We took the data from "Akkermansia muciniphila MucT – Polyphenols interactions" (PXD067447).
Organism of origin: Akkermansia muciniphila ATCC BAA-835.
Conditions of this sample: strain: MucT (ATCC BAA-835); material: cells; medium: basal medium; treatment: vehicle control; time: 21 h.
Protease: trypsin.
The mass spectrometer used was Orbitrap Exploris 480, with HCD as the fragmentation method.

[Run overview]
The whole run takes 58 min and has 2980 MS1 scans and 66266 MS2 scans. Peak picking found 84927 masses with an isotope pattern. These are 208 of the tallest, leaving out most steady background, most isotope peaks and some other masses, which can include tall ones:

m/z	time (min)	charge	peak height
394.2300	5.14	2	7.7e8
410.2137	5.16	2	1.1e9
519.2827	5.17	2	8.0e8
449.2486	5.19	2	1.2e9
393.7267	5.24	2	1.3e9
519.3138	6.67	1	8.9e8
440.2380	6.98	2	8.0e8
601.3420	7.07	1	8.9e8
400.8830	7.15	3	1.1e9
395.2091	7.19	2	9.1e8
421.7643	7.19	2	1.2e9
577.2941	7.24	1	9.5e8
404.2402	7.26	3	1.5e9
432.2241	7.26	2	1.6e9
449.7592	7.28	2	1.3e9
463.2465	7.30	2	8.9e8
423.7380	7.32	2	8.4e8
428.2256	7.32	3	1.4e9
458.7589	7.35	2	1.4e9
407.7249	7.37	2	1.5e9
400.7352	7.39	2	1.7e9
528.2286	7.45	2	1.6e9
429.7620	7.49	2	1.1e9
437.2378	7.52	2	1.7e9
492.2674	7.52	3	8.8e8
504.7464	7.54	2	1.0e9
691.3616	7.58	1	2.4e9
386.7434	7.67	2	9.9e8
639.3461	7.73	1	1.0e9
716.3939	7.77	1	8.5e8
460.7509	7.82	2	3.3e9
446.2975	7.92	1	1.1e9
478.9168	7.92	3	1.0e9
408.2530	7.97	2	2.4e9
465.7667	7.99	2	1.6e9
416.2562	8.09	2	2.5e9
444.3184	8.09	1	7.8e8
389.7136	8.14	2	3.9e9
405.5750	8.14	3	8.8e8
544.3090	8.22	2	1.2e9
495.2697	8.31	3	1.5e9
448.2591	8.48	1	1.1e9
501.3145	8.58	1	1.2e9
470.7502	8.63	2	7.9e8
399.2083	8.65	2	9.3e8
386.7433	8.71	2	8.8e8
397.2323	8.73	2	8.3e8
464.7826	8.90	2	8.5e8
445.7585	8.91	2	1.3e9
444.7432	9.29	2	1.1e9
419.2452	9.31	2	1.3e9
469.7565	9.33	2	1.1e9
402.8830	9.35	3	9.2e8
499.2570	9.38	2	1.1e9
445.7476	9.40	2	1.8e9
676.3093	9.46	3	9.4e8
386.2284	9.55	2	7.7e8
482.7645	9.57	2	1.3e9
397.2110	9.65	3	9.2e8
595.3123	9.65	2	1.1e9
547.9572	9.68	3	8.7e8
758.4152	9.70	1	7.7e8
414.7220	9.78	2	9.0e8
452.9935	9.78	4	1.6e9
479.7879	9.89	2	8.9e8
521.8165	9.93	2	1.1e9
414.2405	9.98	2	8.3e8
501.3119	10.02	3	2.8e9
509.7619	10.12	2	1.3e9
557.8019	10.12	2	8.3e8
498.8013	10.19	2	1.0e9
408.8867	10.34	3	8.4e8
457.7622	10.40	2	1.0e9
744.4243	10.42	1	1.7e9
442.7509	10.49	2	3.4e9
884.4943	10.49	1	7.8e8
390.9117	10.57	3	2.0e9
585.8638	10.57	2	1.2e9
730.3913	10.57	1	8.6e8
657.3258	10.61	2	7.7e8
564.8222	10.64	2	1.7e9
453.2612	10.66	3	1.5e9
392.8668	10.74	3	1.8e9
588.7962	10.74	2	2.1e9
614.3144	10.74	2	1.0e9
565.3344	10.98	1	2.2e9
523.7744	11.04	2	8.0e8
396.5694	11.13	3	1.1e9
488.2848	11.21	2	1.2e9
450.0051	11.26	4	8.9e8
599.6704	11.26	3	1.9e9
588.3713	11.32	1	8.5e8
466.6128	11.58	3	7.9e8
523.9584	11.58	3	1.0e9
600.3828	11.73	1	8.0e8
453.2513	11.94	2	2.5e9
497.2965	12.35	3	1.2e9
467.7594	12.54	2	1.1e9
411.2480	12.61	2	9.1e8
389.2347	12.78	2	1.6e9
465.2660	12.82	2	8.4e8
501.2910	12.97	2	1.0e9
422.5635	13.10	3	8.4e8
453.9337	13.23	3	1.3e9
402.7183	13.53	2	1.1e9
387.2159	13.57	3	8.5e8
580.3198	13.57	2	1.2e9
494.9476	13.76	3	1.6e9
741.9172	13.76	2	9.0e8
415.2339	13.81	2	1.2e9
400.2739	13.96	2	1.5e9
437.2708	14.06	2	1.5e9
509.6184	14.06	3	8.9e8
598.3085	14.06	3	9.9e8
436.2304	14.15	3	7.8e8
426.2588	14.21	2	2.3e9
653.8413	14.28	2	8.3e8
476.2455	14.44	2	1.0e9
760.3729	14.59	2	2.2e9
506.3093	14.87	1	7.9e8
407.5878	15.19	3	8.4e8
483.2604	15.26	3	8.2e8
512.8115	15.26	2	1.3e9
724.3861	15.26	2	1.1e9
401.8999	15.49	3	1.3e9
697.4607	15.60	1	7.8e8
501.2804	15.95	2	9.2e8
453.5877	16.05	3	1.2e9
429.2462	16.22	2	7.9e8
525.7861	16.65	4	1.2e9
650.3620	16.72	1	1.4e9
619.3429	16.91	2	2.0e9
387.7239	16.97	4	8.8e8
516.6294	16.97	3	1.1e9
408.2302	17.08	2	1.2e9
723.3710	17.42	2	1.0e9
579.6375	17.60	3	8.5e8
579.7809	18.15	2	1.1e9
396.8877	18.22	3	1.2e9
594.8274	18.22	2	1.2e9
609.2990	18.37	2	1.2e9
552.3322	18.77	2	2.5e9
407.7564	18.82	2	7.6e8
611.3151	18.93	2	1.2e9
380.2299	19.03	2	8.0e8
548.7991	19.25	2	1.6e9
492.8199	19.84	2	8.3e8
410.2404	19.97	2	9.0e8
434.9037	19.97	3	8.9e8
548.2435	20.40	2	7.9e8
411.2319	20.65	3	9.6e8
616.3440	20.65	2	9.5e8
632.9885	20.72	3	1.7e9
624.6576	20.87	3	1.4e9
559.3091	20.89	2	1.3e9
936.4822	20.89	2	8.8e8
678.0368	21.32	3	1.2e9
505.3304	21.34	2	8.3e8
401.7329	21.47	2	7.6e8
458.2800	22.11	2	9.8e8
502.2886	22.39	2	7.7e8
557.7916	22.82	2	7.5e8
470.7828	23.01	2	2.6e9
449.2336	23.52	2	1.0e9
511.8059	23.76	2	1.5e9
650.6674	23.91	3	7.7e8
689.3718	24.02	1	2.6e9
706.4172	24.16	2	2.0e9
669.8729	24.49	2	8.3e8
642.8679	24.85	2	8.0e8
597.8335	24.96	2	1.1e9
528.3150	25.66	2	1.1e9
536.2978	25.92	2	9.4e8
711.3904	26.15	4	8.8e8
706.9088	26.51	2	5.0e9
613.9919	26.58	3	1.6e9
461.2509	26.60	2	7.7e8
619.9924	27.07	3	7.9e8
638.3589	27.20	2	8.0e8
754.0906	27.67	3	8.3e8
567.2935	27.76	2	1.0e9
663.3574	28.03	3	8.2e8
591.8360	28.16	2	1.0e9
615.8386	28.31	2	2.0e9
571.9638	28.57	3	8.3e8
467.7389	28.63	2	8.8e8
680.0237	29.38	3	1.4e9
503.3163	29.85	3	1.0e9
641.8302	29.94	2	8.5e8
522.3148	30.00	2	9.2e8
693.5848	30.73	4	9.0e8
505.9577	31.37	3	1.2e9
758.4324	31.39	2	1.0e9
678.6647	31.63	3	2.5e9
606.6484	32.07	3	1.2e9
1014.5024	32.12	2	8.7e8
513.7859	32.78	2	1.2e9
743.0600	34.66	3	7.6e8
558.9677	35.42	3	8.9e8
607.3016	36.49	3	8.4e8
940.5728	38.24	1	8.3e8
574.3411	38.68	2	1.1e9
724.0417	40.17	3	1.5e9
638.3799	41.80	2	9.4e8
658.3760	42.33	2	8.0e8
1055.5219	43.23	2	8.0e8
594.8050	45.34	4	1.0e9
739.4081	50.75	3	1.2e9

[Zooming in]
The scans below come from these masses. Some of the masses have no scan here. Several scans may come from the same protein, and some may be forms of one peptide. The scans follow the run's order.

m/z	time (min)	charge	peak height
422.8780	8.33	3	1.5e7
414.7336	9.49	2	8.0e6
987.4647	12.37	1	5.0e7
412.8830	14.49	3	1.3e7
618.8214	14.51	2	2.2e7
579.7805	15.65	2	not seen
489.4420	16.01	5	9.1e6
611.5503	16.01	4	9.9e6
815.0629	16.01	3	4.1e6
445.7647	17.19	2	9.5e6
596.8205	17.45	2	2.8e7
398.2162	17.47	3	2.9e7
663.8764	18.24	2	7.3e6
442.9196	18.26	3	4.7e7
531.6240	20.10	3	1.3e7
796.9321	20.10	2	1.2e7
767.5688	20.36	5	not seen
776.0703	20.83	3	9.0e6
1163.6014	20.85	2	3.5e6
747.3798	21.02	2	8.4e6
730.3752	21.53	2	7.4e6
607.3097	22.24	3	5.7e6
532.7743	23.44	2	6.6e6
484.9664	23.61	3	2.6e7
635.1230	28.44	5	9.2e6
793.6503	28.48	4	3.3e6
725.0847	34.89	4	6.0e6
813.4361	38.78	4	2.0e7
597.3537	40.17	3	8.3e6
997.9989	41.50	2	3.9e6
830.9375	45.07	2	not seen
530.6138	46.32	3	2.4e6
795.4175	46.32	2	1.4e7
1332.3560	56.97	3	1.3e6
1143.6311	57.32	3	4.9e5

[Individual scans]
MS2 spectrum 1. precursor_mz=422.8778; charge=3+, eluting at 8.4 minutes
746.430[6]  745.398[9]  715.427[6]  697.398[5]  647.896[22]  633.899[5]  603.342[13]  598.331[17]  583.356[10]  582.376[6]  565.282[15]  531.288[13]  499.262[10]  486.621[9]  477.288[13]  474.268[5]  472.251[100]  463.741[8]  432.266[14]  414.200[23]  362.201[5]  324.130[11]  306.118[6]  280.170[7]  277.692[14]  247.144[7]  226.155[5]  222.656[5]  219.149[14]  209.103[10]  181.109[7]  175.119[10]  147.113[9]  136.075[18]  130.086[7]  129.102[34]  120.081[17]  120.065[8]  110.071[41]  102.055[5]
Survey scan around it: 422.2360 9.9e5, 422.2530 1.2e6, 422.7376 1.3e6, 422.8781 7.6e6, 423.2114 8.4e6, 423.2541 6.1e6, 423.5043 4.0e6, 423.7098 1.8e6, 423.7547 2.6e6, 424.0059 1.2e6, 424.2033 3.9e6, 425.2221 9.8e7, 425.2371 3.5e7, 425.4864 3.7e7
Sequence: HADPGTEDRLR
P(correct): 99%
Other possibilities: nothing close
Protein: MmcQ/YjbR family DNA-binding protein (Amuc_0880, B2UQH8)
Assigned peaks:
472.251  y8++
110.071  H immonium
565.282  y10++
324.130  b3
175.119  y1
209.103  b2
463.741  y8-NH3++
280.170  y4++
181.109  a2
306.118  b3-H2O
102.055  E immonium
222.656  y3++
Another precursor seems to contribute: VFVHTNK (2+, m/z 422.74): y1 147.113, b2 247.144, y3 362.201, y4 499.262, y5 598.331, y6 745.398

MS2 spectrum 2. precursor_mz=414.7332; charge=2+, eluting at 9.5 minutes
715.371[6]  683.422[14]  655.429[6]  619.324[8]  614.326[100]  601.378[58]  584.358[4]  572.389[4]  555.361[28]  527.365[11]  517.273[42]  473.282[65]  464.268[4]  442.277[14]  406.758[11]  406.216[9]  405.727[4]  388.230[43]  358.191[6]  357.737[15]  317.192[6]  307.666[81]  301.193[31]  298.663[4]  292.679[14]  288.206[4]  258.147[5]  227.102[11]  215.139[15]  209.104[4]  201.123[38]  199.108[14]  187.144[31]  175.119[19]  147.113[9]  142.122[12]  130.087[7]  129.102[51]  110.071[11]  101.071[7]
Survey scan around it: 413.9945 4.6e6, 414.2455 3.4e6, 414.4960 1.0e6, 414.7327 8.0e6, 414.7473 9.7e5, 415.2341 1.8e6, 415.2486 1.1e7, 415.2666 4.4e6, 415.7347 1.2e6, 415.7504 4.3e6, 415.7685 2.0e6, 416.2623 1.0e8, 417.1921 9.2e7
Sequence: ITPEAAAR
P(correct): 99%
Other possibilities: nothing close
Protein: Pre-heme d1 synthase (Amuc_0791, B2UQ90)
Assigned peaks:
614.326  y6
307.666  y6++
388.230  y4
517.273  y5
187.144  a2
175.119  y1
215.139  b2
199.108  internal TP
227.102  internal PE
406.216  parent-NH3++
715.371  y7
358.191  y7++
317.192  y3
298.663  y6-H2O++
405.727  parent-H2O++

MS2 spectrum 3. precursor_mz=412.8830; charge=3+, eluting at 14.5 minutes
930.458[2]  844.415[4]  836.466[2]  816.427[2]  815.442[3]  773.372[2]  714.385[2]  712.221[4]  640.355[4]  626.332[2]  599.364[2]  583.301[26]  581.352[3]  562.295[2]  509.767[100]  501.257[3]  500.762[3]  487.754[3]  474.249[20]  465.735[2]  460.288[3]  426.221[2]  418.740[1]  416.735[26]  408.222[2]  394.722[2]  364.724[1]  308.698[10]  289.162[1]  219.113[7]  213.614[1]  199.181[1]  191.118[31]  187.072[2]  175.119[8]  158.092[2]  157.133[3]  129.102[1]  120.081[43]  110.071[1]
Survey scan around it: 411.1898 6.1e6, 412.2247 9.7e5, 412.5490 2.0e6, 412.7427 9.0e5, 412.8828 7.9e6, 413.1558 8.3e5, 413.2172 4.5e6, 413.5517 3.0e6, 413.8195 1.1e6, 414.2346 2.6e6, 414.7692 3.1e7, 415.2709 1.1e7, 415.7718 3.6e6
Sequence: AFADTDRTLAR
P(correct): 99%
Other possibilities: nothing close
Protein: Biosynthetic arginine decarboxylase (speA, B2UM33)
Assigned peaks:
509.767  y9++
120.081  F immonium
191.118  a2
416.735  y7++
583.301  y10++
474.249  y8++
308.698  y5++
175.119  y1
219.113  b2
500.762  y9-H2O++
501.257  y9-NH3++
460.288  y4
815.442  y7-NH3
714.385  y6-NH3
930.458  y8-NH3
158.092  y1-NH3
408.222  y7-NH3++
599.364  y5-NH3
187.072  internal AD
465.735  y8-NH3++

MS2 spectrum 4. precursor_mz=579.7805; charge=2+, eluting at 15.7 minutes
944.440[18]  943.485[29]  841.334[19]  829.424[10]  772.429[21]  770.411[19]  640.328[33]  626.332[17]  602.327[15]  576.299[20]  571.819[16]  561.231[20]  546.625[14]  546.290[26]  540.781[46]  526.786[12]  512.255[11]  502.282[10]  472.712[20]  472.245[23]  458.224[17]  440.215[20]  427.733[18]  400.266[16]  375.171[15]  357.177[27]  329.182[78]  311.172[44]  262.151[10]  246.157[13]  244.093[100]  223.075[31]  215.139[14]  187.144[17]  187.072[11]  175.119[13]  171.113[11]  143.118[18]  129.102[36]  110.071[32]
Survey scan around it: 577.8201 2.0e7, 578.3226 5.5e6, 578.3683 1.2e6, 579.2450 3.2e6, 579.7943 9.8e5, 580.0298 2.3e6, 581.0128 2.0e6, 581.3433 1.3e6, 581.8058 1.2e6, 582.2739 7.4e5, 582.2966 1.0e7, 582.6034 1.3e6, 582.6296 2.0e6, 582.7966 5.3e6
Sequence: TIPDHFADSR
P(correct): 90%
Other possibilities: nothing close
Protein: HAD-superfamily hydrolase, subfamily IA, variant 3 (Amuc_1509, B2UL57)
Assigned peaks:
110.071  H immonium
472.712  y8++
187.144  a2
215.139  b2
175.119  y1
262.151  y2

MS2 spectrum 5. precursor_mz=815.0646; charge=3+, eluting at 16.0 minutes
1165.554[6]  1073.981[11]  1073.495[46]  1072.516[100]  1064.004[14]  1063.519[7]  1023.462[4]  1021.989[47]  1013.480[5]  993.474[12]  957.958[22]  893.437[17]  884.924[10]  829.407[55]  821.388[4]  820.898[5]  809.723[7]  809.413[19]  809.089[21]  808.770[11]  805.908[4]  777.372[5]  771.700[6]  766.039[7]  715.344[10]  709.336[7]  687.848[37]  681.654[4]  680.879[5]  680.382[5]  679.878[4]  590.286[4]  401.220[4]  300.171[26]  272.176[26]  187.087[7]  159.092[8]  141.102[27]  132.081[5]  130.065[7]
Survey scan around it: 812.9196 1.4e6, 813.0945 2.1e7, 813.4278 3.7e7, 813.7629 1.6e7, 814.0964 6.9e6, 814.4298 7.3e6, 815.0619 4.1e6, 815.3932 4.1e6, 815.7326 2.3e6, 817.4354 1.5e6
Sequence: LWTGAEQPADHLRYGQGHGHGR
P(correct): 90%
Other possibilities: nothing close
Protein: Pre-heme d1 synthase (Amuc_0791, B2UQ90)
Assigned peaks:
1072.516  y20++
829.407  y15++
1021.989  y19++
687.848  y12++
272.176  a2
300.171  b2
957.958  y17++
893.437  y16++
1064.004  y20-NH3++
993.474  y18++
715.344  y20+++
884.924  y16-NH3++
159.092  W immonium
1165.554  y21++
1013.480  y19-NH3++
820.898  y15-NH3++
777.372  y21+++
401.220  b3

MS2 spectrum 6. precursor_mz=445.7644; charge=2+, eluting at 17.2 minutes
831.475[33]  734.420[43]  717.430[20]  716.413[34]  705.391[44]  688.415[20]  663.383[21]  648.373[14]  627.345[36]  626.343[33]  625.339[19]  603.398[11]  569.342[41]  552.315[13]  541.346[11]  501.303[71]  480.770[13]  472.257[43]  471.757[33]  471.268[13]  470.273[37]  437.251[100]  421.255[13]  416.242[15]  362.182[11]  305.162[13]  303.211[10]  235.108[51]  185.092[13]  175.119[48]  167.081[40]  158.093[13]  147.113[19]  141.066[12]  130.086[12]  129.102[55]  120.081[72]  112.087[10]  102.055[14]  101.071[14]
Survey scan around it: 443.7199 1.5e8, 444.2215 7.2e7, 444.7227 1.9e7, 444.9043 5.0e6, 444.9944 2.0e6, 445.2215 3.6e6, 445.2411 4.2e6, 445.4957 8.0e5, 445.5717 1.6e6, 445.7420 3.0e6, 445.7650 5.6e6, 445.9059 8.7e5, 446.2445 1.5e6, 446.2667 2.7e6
Sequence: RALEVFR
P(correct): 99%
Other possibilities: nothing close
Protein: Biosynthetic arginine decarboxylase (speA, B2UM33)
Assigned peaks:
437.251  parent-NH3++
120.081  F immonium
175.119  y1
734.420  y6
569.342  b5
470.273  b4
716.413  b6
663.383  y5
688.415  a6
102.055  E immonium
305.162  y2-NH3
421.255  y3
158.093  y1-NH3
552.315  b5-NH3
541.346  a5
112.087  R-NH3 immonium

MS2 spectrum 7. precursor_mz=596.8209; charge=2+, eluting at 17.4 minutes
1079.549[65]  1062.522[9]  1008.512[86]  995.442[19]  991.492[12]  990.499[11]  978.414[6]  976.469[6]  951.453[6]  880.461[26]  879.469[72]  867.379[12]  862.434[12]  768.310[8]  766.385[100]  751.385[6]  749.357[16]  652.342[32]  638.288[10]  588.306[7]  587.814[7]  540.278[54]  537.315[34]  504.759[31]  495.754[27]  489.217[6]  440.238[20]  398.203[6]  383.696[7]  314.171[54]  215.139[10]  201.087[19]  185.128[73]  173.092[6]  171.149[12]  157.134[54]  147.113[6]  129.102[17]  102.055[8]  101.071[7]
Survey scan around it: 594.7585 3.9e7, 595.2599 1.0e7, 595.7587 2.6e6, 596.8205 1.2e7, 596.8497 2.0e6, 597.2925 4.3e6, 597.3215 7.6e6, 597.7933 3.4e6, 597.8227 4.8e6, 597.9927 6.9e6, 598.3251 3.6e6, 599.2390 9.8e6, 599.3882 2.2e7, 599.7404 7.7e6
Sequence: IAELNDSFRK
P(correct): 99%
Other possibilities: nothing close
Protein: Biosynthetic arginine decarboxylase (speA, B2UM33)
Assigned peaks:
766.385  y6
1008.512  y8
185.128  b2
879.469  y7
1079.549  y9
157.134  a2
314.171  b3
540.278  y9++
537.315  y4
652.342  y5
504.759  y8++
495.754  y8-H2O++
440.238  y7++
201.087  internal AE
129.102  y1-H2O
749.357  y6-NH3
862.434  y7-NH3
991.492  y8-NH3
990.499  y8-H2O
1062.522  y9-NH3
102.055  E immonium
588.306  parent-NH3++
587.814  parent-H2O++
383.696  y6++
147.113  y1
173.092  internal AE-CO

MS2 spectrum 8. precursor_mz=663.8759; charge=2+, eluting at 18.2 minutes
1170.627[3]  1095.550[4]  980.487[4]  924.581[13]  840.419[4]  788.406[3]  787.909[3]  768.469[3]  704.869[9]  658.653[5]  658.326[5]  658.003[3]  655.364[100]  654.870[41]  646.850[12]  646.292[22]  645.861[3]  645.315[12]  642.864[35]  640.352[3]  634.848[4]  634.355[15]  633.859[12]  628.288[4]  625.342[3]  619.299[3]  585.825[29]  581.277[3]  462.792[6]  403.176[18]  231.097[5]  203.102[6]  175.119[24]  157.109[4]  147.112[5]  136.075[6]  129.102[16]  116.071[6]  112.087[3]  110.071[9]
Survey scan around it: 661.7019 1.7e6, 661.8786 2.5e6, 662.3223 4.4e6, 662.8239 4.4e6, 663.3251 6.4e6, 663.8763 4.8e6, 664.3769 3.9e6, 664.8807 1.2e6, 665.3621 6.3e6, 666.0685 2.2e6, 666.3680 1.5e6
Sequence: RMDIRPNLGVR
P(correct): 90%
Other possibilities: nothing close
Protein: Biosynthetic arginine decarboxylase (speA, B2UM33)
Assigned peaks:
655.364  parent-NH3++
654.870  parent-H2O++
585.825  y10++
175.119  y1
403.176  b3
924.581  y8
462.792  y8++
157.109  y1-H2O
112.087  R-NH3 immonium

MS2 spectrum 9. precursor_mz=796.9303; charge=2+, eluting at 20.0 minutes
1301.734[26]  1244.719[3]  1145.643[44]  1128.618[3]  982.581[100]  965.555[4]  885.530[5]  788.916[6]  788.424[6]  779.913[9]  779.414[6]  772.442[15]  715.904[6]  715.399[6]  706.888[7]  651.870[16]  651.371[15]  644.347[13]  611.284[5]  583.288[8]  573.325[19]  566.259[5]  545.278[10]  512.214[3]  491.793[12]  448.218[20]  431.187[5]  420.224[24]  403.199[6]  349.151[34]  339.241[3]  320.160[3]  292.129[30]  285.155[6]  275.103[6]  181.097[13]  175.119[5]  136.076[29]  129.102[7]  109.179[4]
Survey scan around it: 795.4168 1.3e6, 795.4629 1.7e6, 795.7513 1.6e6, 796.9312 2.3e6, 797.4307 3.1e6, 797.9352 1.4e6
Sequence: YQGVYPIKVNQQR
P(correct): 99%
Other possibilities: nothing close
Protein: Biosynthetic arginine decarboxylase (speA, B2UM33)
Assigned peaks:
982.581  y8
1145.643  y9
349.151  b3
292.129  b2
136.076  Y immonium
1301.734  y11
420.224  a4
448.218  b4
573.325  y9++
651.870  y11++ isotope
772.442  y6
651.371  y11++
644.347  y5
491.793  y8++
545.278  y4
583.288  a5
706.888  y12-NH3++
285.155  internal QGV
788.424  parent-NH3++
275.103  b2-NH3
715.904  y12++ isotope
715.399  y12++
885.530  y7
175.119  y1
611.284  b5
965.555  y8-NH3
1244.719  y10
320.160  internal GVY
339.241  internal PIK
1128.618  y9-NH3

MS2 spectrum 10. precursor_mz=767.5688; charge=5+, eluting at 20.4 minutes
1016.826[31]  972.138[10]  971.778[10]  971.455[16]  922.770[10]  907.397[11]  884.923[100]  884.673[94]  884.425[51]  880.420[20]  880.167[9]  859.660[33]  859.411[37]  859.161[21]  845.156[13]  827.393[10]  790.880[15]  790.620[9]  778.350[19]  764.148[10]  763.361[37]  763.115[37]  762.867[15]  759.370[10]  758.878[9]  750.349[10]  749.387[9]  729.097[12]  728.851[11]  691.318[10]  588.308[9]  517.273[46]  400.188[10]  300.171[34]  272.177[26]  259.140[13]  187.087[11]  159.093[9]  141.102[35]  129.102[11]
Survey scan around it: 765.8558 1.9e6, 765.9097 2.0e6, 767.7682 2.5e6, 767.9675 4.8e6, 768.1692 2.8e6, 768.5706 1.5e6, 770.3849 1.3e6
Sequence: LWTGAEQPADHLRYGQGHGHGRFAGGAVESCAPASSR
P(correct): 60%
Other possibilities: nothing close
Protein: Pre-heme d1 synthase (Amuc_0791, B2UQ90), if the peptide is right
Assigned peaks:
517.273  y5
300.171  b2
1016.826  y30+++
272.177  a2
880.420  y18++
778.350  y8
259.140  y5++
907.397  y9
691.318  y7
588.308  y6
159.093  W immonium

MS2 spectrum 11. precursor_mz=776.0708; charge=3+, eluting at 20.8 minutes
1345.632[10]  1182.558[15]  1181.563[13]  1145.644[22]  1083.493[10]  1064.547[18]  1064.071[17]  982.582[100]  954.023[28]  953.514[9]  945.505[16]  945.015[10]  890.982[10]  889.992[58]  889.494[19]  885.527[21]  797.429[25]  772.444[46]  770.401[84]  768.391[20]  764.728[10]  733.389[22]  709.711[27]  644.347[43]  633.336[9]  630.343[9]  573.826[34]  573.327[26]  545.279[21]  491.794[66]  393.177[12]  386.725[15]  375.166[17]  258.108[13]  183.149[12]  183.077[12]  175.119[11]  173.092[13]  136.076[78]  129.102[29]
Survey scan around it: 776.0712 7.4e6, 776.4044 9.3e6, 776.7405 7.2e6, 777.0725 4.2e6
Relative to scan 9, the neutral mass is about 733.34 Da heavier. Shared peaks include that scan's y4, y5, y6, y7, y8, y8++, y9 and y9++. Shifted by that mass: that scan's b4 to 1181.563 (b11 here).
Sequence: EAGYQGKYQGVYPIKVNQQR
P(correct): 99%
Other possibilities: nothing close
Protein: Biosynthetic arginine decarboxylase (speA, B2UM33)
Assigned peaks:
982.582  y8
770.401  parent-NH3+++
136.076  Y immonium
491.794  y8++
772.444  y6
644.347  y5
573.826  y9++ isotope
573.327  y9++
1145.644  y9
545.279  y4
885.527  y7
889.494  y15++
1182.558  b11 isotope
386.725  y6++
1181.563  b11
173.092  a2
258.108  b3
183.077  b2-H2O
175.119  y1
945.015  y16-NH3++
953.514  y16++

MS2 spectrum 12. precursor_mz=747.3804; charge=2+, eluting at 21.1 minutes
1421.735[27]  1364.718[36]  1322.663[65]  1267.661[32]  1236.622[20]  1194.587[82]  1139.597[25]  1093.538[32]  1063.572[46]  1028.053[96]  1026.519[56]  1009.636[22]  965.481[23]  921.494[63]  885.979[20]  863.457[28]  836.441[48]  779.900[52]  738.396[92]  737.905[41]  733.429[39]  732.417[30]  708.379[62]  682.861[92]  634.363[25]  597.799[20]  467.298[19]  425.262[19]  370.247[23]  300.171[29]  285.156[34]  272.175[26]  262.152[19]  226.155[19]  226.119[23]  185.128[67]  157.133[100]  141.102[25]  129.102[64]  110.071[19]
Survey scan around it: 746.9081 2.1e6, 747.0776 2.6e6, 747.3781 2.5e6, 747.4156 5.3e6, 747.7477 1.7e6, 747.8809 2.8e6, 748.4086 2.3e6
Sequence: LWTGAEQPADHLR
P(correct): 99%
Other possibilities: nothing close
Protein: Pre-heme d1 synthase (Amuc_0791, B2UQ90)
Assigned peaks:
1194.587  y11
708.379  y6
836.441  y7
1093.538  y10
300.171  b2
272.175  a2
965.481  y8
597.799  y11++
110.071  H immonium
425.262  y3

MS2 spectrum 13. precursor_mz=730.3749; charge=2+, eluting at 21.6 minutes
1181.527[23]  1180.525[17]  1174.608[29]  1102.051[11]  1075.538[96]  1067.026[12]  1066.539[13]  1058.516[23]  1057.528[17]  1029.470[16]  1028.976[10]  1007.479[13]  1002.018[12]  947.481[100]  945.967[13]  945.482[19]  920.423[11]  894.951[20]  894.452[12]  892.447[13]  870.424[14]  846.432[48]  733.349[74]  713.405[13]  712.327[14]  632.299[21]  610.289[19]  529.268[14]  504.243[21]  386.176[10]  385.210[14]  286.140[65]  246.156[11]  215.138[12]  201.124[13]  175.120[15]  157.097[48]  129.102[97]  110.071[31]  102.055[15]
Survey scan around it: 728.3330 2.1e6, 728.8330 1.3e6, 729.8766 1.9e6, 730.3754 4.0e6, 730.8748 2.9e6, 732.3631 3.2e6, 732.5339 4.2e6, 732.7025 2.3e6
Sequence: GVEVQTLTQEEAR
P(correct): 99%
Other possibilities: nothing close
Protein: Pre-heme d1 synthase (Amuc_0791, B2UQ90)
Assigned peaks:
947.481  y8
129.102  a2
1075.538  y9
733.349  y6
286.140  b3
157.097  b2
846.432  y7
1174.608  y10
1058.516  y9-NH3
504.243  y4
632.299  y5
1057.528  y9-H2O
175.120  y1
102.055  E immonium
385.210  b4
529.268  y9-H2O++
215.138  internal TL
246.156  y2

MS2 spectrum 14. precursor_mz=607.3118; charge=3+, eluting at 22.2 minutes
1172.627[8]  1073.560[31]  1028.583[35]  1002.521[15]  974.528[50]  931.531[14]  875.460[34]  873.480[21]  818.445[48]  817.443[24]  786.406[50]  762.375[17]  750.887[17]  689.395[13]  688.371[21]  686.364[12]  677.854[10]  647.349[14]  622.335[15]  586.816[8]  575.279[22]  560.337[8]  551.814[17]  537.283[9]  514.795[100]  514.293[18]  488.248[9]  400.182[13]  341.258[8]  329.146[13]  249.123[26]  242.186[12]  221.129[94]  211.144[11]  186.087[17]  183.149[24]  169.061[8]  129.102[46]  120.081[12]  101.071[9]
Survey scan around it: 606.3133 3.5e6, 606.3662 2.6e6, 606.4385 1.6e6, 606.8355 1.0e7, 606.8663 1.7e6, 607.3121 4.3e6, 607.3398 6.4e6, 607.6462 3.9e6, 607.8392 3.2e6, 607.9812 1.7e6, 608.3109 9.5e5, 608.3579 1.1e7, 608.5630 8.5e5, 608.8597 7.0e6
Sequence: TFAEQAVAEGKISPSER
P(correct): 99%
Other possibilities: nothing close
Protein: Biosynthetic arginine decarboxylase (speA, B2UM33)
Assigned peaks:
221.129  a2
786.406  y15++
1073.560  y10
249.123  b2
575.279  y5
873.480  y8
750.887  y14++
1002.521  y9
622.335  y12++
400.182  internal AEQA
329.146  internal AEQ
120.081  F immonium
686.364  y13++
242.186  internal KI
677.854  y13-NH3++
488.248  y4
101.071  Q immonium
537.283  y10++
586.816  y11++
1172.627  y11

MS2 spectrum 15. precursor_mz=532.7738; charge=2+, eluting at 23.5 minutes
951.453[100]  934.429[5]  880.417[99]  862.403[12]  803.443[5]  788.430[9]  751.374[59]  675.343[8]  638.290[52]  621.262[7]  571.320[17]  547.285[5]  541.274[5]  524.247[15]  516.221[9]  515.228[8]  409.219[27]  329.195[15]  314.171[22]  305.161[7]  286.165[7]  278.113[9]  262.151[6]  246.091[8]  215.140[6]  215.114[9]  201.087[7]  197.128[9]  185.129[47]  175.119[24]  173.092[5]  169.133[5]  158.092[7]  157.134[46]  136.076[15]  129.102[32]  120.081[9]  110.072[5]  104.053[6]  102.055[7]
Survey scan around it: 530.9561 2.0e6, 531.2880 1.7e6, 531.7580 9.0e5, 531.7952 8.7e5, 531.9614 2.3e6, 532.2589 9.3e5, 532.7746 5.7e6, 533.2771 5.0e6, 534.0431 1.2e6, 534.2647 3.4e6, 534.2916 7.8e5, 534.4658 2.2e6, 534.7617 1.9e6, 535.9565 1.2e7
Compared with scan 7, the neutral mass is about 128.09 Da lighter. The peaks in common include scan 7's b2 and b3. Shifted by that mass: that scan's y4 to 409.219 (y3 here), y5 to 524.247 (y4 here), y6 to 638.290 (y5 here), y7 to 751.374 (y6 here), y8 to 880.417 (y7 here).
Sequence: IAELNDSFR
P(correct): 99%
Other possibilities: nothing close
Protein: Biosynthetic arginine decarboxylase (speA, B2UM33)
Assigned peaks:
951.453  y8
880.417  y7
751.374  y6
638.290  y5
185.129  b2
157.134  a2
409.219  y3
175.119  y1
314.171  b3
524.247  y4
862.403  y7-H2O
120.081  F immonium
158.092  y1-NH3
621.262  y5-NH3
102.055  E immonium
201.087  internal AE
305.161  y2-NH3
173.092  internal AE-CO
934.429  y8-NH3

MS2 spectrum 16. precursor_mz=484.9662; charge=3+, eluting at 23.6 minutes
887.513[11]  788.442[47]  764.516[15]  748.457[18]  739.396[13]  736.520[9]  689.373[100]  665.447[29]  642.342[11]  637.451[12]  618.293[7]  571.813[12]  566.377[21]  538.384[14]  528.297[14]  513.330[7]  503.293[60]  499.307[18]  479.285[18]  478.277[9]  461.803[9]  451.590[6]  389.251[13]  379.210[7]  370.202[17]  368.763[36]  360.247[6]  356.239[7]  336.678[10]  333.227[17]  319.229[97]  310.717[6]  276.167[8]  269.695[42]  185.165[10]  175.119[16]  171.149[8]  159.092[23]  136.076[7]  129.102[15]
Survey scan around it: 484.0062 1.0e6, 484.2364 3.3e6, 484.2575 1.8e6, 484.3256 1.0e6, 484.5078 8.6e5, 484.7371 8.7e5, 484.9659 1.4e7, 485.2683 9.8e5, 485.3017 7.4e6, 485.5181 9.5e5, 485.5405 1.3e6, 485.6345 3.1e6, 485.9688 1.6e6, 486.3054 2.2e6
Sequence: ARKPIVVWNITR
P(correct): 99%
Other possibilities: nothing close
Protein: Pre-heme d1 synthase (Amuc_0791, B2UQ90)
Assigned peaks:
689.373  y5
503.293  y4
788.442  y6
665.447  b6
159.092  W immonium
566.377  b5
479.285  parent-NH3+++
333.227  b6++
175.119  y1
764.516  b7
538.384  a5
389.251  y3
637.451  a6
887.513  y7
336.678  y5-NH3++
736.520  a7
276.167  y2
356.239  b3

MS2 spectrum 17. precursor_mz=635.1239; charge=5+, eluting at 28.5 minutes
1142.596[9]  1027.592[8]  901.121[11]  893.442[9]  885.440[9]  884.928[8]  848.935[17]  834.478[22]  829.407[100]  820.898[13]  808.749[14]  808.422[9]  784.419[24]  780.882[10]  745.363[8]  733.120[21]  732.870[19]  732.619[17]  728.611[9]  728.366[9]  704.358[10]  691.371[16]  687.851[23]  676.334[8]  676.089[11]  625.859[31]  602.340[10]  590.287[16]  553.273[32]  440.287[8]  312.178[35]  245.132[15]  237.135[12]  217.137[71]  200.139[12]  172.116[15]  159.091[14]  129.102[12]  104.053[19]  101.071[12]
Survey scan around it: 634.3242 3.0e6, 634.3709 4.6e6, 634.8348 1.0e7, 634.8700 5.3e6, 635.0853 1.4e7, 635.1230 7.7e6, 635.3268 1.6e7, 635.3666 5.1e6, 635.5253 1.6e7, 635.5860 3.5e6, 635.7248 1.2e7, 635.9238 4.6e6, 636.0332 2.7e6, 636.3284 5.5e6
Relative to scan 5, this peptide measures about 728.41 Da heavier. Shared peaks include scan 5's y12++, y15++ and y16++.
Sequence: MINITRLWTGAEQPADHLRYGQGHGHGR
P(correct): 90%
Other possibilities: nothing close
Protein: Pre-heme d1 synthase (Amuc_0791, B2UQ90)
Assigned peaks:
829.407  y15++
217.137  a2
553.273  y15+++
687.851  y12++
104.053  M immonium
245.132  b2
808.749  b21+++
159.091  W immonium
820.898  y15-NH3++
101.071  Q immonium
780.882  y14++
893.442  y16++
884.928  y16-NH3++
745.363  y13++

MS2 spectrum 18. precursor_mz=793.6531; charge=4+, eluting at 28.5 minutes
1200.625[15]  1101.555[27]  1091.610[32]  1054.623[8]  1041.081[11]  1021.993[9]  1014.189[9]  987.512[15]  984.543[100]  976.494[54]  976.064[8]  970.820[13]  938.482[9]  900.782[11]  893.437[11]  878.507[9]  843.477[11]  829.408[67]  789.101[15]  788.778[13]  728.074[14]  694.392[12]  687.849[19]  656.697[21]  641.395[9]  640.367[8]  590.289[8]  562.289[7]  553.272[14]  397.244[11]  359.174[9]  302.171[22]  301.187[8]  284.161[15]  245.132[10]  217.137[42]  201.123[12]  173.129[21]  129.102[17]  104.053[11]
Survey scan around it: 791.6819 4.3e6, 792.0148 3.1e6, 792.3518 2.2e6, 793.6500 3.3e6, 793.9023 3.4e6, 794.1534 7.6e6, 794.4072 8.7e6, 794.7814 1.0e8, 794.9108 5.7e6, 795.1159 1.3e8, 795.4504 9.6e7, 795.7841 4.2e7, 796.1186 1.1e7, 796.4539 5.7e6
The same neutral mass as scan 17, in a different charge state and at about the same time. Shared peaks include that scan's b2, y12++, y15++, y15+++ and y16++.
Sequence: MINITRLWTGAEQPADHLRYGQGHGHGR
P(correct): 90%
Other possibilities: nothing close
Protein: Pre-heme d1 synthase (Amuc_0791, B2UQ90)
Assigned peaks:
829.408  y15++
976.494  y26+++
217.137  a2
687.849  y12++
553.272  y15+++
893.437  y16++
900.782  y24+++
104.053  M immonium
245.132  b2
938.482  y25+++
1021.993  y19++
359.174  b3
1014.189  y27+++

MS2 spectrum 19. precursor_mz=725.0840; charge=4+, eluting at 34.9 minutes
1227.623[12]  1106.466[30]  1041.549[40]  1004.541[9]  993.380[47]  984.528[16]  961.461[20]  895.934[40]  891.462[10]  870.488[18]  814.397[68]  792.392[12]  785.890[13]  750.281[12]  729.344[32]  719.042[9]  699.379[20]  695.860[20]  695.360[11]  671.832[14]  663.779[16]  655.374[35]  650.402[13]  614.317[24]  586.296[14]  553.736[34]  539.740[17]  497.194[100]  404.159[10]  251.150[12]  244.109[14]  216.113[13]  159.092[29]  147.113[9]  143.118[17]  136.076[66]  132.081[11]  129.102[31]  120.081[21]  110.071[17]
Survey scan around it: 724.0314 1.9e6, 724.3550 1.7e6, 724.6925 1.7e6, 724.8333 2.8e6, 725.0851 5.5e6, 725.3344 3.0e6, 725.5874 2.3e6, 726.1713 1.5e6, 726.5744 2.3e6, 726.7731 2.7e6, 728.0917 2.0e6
Sequence: GWSHHDSADLYGIDDWGNGYFRISK selected as M+1
P(correct): 99%
Other possibilities: nothing close
Protein: Biosynthetic arginine decarboxylase (speA, B2UM33)
Assigned peaks:
497.194  b9++
814.397  y14++
136.076  Y immonium
993.380  b9
895.934  y15++
1041.549  y9
553.736  b10++
729.344  y12++
129.102  y1-H2O
1106.466  b10
159.092  W immonium
614.317  y10++
120.081  F immonium
870.488  y7
110.071  H immonium
663.779  b12++
984.528  y8
671.832  y11++
244.109  b2
650.402  y5
785.890  y13++
216.113  a2
1227.623  y10
404.159  b7++
147.113  y1

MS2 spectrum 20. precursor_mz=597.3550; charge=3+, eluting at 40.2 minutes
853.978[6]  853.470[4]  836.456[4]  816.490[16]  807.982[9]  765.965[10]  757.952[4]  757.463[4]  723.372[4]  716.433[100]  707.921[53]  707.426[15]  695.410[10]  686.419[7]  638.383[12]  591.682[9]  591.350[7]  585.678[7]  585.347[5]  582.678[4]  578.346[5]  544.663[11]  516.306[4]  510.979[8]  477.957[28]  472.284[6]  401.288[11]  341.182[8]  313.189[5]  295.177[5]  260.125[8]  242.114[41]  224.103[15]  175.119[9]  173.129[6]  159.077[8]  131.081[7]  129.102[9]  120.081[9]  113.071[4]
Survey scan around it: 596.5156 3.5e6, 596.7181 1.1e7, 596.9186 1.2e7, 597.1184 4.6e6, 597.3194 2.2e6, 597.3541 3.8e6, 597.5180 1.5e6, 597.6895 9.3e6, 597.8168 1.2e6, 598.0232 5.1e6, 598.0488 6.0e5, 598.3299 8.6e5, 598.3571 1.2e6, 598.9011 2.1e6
Sequence: GTTVPVLFRFRDLLR
P(correct): 90%
Other possibilities: nothing close
Protein: Biosynthetic arginine decarboxylase (speA, B2UM33)
Assigned peaks:
716.433  y11++
707.921  y11-NH3++
242.114  b3-H2O
816.490  y13++
707.426  y11-H2O++
401.288  y3
544.663  y13+++
765.965  y12++
175.119  y1
591.682  parent-NH3+++
120.081  F immonium
807.982  y13-NH3++
341.182  b4-H2O
260.125  b3
159.077  b2
510.979  y12+++
591.350  parent-H2O+++
131.081  a2
578.346  y14+++

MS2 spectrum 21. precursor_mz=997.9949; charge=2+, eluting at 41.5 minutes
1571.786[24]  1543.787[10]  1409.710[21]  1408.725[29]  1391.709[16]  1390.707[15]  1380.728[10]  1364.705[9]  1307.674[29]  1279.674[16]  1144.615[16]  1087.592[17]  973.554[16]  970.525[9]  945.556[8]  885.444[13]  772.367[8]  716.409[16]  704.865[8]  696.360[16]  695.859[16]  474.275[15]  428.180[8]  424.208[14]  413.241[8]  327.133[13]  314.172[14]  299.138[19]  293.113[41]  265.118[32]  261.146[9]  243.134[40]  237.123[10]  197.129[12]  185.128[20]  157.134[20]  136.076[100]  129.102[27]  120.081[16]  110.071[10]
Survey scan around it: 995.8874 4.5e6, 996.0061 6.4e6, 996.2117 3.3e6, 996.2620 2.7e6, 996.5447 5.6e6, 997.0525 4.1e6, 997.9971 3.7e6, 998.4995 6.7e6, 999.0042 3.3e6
Sequence: ALEVFRSGLNGYTYYEL
P(correct): 99%
Other possibilities: nothing close
Protein: Biosynthetic arginine decarboxylase (speA, B2UM33)
Assigned peaks:
136.076  Y immonium
293.113  internal YE
243.134  y2-H2O
265.118  internal YT
1307.674  b12
1408.725  b13
1571.786  b14
157.134  a2
185.128  b2
299.138  internal YY-CO
1087.592  b10
716.409  b6
1144.615  b11
696.360  b13-NH3++
973.554  b9
1391.709  b13-NH3
1279.674  a12
695.859  b13-H2O++
120.081  F immonium
1390.707  b13-H2O
314.172  b3
424.208  y3
327.133  internal YY
1543.787  a14
1380.728  a13
237.123  internal YT-CO
261.146  y2
428.180  internal YTY
704.865  b13++
413.241  b4
945.556  a9

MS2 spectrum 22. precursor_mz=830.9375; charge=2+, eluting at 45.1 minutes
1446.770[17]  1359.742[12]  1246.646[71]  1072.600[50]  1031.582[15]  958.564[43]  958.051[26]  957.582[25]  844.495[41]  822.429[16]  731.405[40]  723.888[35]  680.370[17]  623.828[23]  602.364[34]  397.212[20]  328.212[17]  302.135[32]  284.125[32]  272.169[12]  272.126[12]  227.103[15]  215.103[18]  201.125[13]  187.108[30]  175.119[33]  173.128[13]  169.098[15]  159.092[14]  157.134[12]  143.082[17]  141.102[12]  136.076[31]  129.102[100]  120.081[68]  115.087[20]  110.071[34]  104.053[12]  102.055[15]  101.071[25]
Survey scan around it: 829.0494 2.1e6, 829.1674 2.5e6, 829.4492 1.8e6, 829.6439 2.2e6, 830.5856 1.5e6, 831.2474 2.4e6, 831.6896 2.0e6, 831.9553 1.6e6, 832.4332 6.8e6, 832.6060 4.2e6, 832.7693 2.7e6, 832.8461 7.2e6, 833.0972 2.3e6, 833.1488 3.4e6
Sequence: DVSLC[Propionamide]DLLEGLKER
P(correct): 90%
Other possibilities: nothing close
Protein: Biosynthetic arginine decarboxylase (speA, B2UM33)
Assigned peaks:
1246.646  y10
1072.600  y9
844.495  y7
731.405  y6
723.888  y12++
602.364  y5
175.119  y1
302.135  b3
284.125  b3-H2O
187.108  a2
957.582  y8
623.828  y10++
397.212  b4-H2O
215.103  b2
680.370  y11++
1446.770  y12
822.429  parent-NH3++
102.055  E immonium
201.125  internal SL
173.128  internal SL-CO
1359.742  y11

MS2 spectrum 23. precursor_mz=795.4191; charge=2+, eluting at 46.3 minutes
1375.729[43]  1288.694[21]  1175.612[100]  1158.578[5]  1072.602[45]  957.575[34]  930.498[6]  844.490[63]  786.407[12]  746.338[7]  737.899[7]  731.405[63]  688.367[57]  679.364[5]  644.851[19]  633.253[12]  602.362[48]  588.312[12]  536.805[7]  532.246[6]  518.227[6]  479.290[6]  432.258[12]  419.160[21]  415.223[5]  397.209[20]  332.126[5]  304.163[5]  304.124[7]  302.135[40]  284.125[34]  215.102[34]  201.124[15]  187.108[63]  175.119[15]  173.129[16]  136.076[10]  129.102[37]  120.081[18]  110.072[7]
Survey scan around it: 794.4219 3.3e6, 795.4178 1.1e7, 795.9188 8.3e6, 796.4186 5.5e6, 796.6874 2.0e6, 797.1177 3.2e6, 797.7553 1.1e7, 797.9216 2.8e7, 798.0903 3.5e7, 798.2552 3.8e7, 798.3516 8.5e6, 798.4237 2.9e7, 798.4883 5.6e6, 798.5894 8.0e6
Relative to scan 22, the neutral mass is about 71.04 Da lighter. The peaks in common include scan 22's b2, b3, y1, y5, y6, y7, y8 and y9. Shifted by that mass, divided by the ion's charge: scan 22's y10 to 1175.612, y10++ to 588.312, y11 to 1288.694, y11++ to 644.851, y12 to 1375.729.
Sequence: DVSLCDLLEGLKER
P(correct): 99%
Other possibilities: nothing close
Protein: Biosynthetic arginine decarboxylase (speA, B2UM33)
Assigned peaks:
1175.612  y10
187.108  a2
844.490  y7
731.405  y6
688.367  y12++
602.362  y5
1072.602  y9
1375.729  y12
302.135  b3
284.125  b3-H2O
215.102  b2
957.575  y8
1288.694  y11
419.160  internal SLCD
397.209  b4-H2O
644.851  y11++
173.129  internal SL-CO
175.119  y1
201.124  internal SL
588.312  y10++
432.258  y3
633.253  b6
786.407  parent-H2O++
737.899  y13++
746.338  b7
536.805  y9++
518.227  b5
479.290  y8++
332.126  internal LCD
415.223  b4
304.163  y2
1158.578  b11
679.364  y12-H2O++

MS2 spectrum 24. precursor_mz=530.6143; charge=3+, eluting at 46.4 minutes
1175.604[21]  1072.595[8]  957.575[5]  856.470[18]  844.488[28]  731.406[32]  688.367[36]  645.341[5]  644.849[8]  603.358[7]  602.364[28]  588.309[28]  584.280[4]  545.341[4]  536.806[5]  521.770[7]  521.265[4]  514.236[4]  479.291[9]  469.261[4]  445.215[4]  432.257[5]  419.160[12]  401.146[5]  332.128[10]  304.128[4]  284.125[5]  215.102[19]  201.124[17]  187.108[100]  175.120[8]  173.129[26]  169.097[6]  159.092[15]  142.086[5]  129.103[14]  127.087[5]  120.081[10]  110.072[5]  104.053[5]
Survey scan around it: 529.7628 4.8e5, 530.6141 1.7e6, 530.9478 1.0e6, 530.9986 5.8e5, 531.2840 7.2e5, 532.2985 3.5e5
The same neutral mass as scan 23, in a different charge state and at about the same time. Recurring here: that scan's y8, y8++, y9, y9++, y10, y10++, y11++ and y12++.
Sequence: DVSLCDLLEGLKER
P(correct): 99%
Other possibilities: nothing close
Protein: Biosynthetic arginine decarboxylase (speA, B2UM33)
Assigned peaks:
187.108  a2
688.367  y12++
731.406  y6
844.488  y7
588.309  y10++
602.364  y5
173.129  internal SL-CO
1175.604  y10
215.102  b2
201.124  internal SL
419.160  internal SLCD
332.128  internal LCD
479.291  y8++
644.849  y11++
1072.595  y9
175.120  y1
957.575  y8
536.806  y9++
432.257  y3
284.125  b3-H2O
545.341  y4
445.215  internal LCDL

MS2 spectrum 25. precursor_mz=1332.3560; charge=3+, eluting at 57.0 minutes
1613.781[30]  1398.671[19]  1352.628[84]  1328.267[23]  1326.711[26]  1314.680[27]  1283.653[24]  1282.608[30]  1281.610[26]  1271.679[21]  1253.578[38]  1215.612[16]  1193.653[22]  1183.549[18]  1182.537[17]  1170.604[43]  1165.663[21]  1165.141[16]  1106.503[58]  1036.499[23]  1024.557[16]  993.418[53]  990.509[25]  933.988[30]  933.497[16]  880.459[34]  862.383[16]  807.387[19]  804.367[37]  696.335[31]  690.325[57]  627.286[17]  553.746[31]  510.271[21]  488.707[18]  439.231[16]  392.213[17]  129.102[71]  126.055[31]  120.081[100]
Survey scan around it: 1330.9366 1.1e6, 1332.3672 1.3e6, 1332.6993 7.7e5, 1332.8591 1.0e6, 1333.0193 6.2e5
Sequence: none found

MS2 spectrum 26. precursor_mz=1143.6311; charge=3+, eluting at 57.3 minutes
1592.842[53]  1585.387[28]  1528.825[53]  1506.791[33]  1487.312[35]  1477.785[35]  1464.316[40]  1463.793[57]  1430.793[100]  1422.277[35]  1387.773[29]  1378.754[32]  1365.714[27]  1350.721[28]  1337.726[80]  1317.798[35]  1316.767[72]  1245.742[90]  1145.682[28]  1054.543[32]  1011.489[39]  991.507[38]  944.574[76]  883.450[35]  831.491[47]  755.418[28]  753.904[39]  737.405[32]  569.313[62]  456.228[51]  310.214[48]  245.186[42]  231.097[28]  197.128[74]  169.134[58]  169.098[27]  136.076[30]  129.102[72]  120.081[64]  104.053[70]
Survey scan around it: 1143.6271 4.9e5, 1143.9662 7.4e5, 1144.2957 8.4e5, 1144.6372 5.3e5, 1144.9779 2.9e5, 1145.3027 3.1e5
Sequence: AGMPVISVPNRVTEQADFSLATSIIRSLTELL
P(correct): 90%
Other possibilities: nothing close
Protein: HAD-superfamily hydrolase, subfamily IA, variant 3 (Amuc_1509, B2UL57)
Assigned peaks:
1430.793  y26++
1245.742  y11
1337.726  y24++
944.574  y8
197.128  internal PV
1316.767  y12
104.053  M immonium
120.081  F immonium
569.313  b6
169.134  internal PV-CO
1592.842  b30++
456.228  b5
310.214  internal PVI
831.491  y7
245.186  y2
991.507  b19-H2O++
1487.312  y27++
1422.277  y26-NH3++
1477.785  b28++
883.450  b17++
737.405  b8-H2O
1378.754  y25-NH3++
755.418  b8
231.097  internal TE
1585.387  y29++

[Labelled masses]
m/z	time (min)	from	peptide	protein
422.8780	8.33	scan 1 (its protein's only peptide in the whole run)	HADPGTEDRLR	MmcQ/YjbR family DNA-binding protein (B2UQH8) (rests on one peptide)
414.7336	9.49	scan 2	ITPEAAAR	Pre-heme d1 synthase (B2UQ90)
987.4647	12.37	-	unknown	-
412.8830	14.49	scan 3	AFADTDRTLAR	speA
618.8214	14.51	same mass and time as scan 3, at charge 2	AFADTDRTLAR	speA
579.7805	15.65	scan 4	TIPDHFADSR	HAD-superfamily hydrolase, subfamily IA, variant 3 (B2UL57)
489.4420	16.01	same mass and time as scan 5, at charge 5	LWTGAEQPADHLRYGQGHGHGR	Pre-heme d1 synthase (B2UQ90)
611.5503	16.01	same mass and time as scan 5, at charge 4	LWTGAEQPADHLRYGQGHGHGR	Pre-heme d1 synthase (B2UQ90)
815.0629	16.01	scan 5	LWTGAEQPADHLRYGQGHGHGR	Pre-heme d1 synthase (B2UQ90)
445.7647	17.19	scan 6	RALEVFR	speA
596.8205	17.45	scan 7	IAELNDSFRK	speA
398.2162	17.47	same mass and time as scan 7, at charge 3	IAELNDSFRK	speA
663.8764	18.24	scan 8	RMDIRPNLGVR	speA
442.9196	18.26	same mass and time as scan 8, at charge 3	RMDIRPNLGVR	speA
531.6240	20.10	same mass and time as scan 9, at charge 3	YQGVYPIKVNQQR	speA
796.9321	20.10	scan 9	YQGVYPIKVNQQR	speA
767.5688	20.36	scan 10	LWTGAEQPADHLRYGQGHGHGRFAGGAVESCAPASSR (uncertain)	Pre-heme d1 synthase (B2UQ90), if the peptide is right
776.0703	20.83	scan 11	EAGYQGKYQGVYPIKVNQQR	speA
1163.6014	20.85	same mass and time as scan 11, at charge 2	EAGYQGKYQGVYPIKVNQQR	speA
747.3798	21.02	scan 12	LWTGAEQPADHLR	Pre-heme d1 synthase (B2UQ90)
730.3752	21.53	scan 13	GVEVQTLTQEEAR	Pre-heme d1 synthase (B2UQ90)
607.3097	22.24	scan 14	TFAEQAVAEGKISPSER	speA
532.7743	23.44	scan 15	IAELNDSFR	speA
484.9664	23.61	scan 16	ARKPIVVWNITR	Pre-heme d1 synthase (B2UQ90)
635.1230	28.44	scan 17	MINITRLWTGAEQPADHLRYGQGHGHGR	Pre-heme d1 synthase (B2UQ90)
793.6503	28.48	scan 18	MINITRLWTGAEQPADHLRYGQGHGHGR	Pre-heme d1 synthase (B2UQ90)
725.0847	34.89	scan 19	GWSHHDSADLYGIDDWGNGYFRISK selected as M+1	speA
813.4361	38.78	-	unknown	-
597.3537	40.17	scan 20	GTTVPVLFRFRDLLR	speA
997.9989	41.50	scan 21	ALEVFRSGLNGYTYYEL	speA
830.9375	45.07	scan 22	DVSLC[Propionamide]DLLEGLKER	speA
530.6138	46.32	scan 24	DVSLCDLLEGLKER	speA
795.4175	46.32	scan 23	DVSLCDLLEGLKER	speA
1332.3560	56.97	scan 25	unknown	-
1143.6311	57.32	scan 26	AGMPVISVPNRVTEQADFSLATSIIRSLTELL	HAD-superfamily hydrolase, subfamily IA, variant 3 (B2UL57)

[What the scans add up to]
- Scans 2, 5, 12, 13, 16, 17 and 18: 6 peptides of Pre-heme d1 synthase (Amuc_0791, B2UQ90). These scans cover residues 1-28, 44-55, 133-140 and 227-239 of its 415 residues. Scan 10 may belong here too.
- Scans 3, 6, 7, 8, 9, 11, 14, 15, 19, 20, 21, 22, 23 and 24: 12 peptides of Biosynthetic arginine decarboxylase (speA, B2UM33). These scans cover residues 14-38, 55-83, 86-95, 99-118, 200-210, 389-399, 610-626 and 628-645 of its 645 residues.
- Scans 4 and 26: 2 peptides of HAD-superfamily hydrolase, subfamily IA, variant 3 (Amuc_1509, B2UL57). These scans cover residues 2-11 and 200-231 of its 231 residues.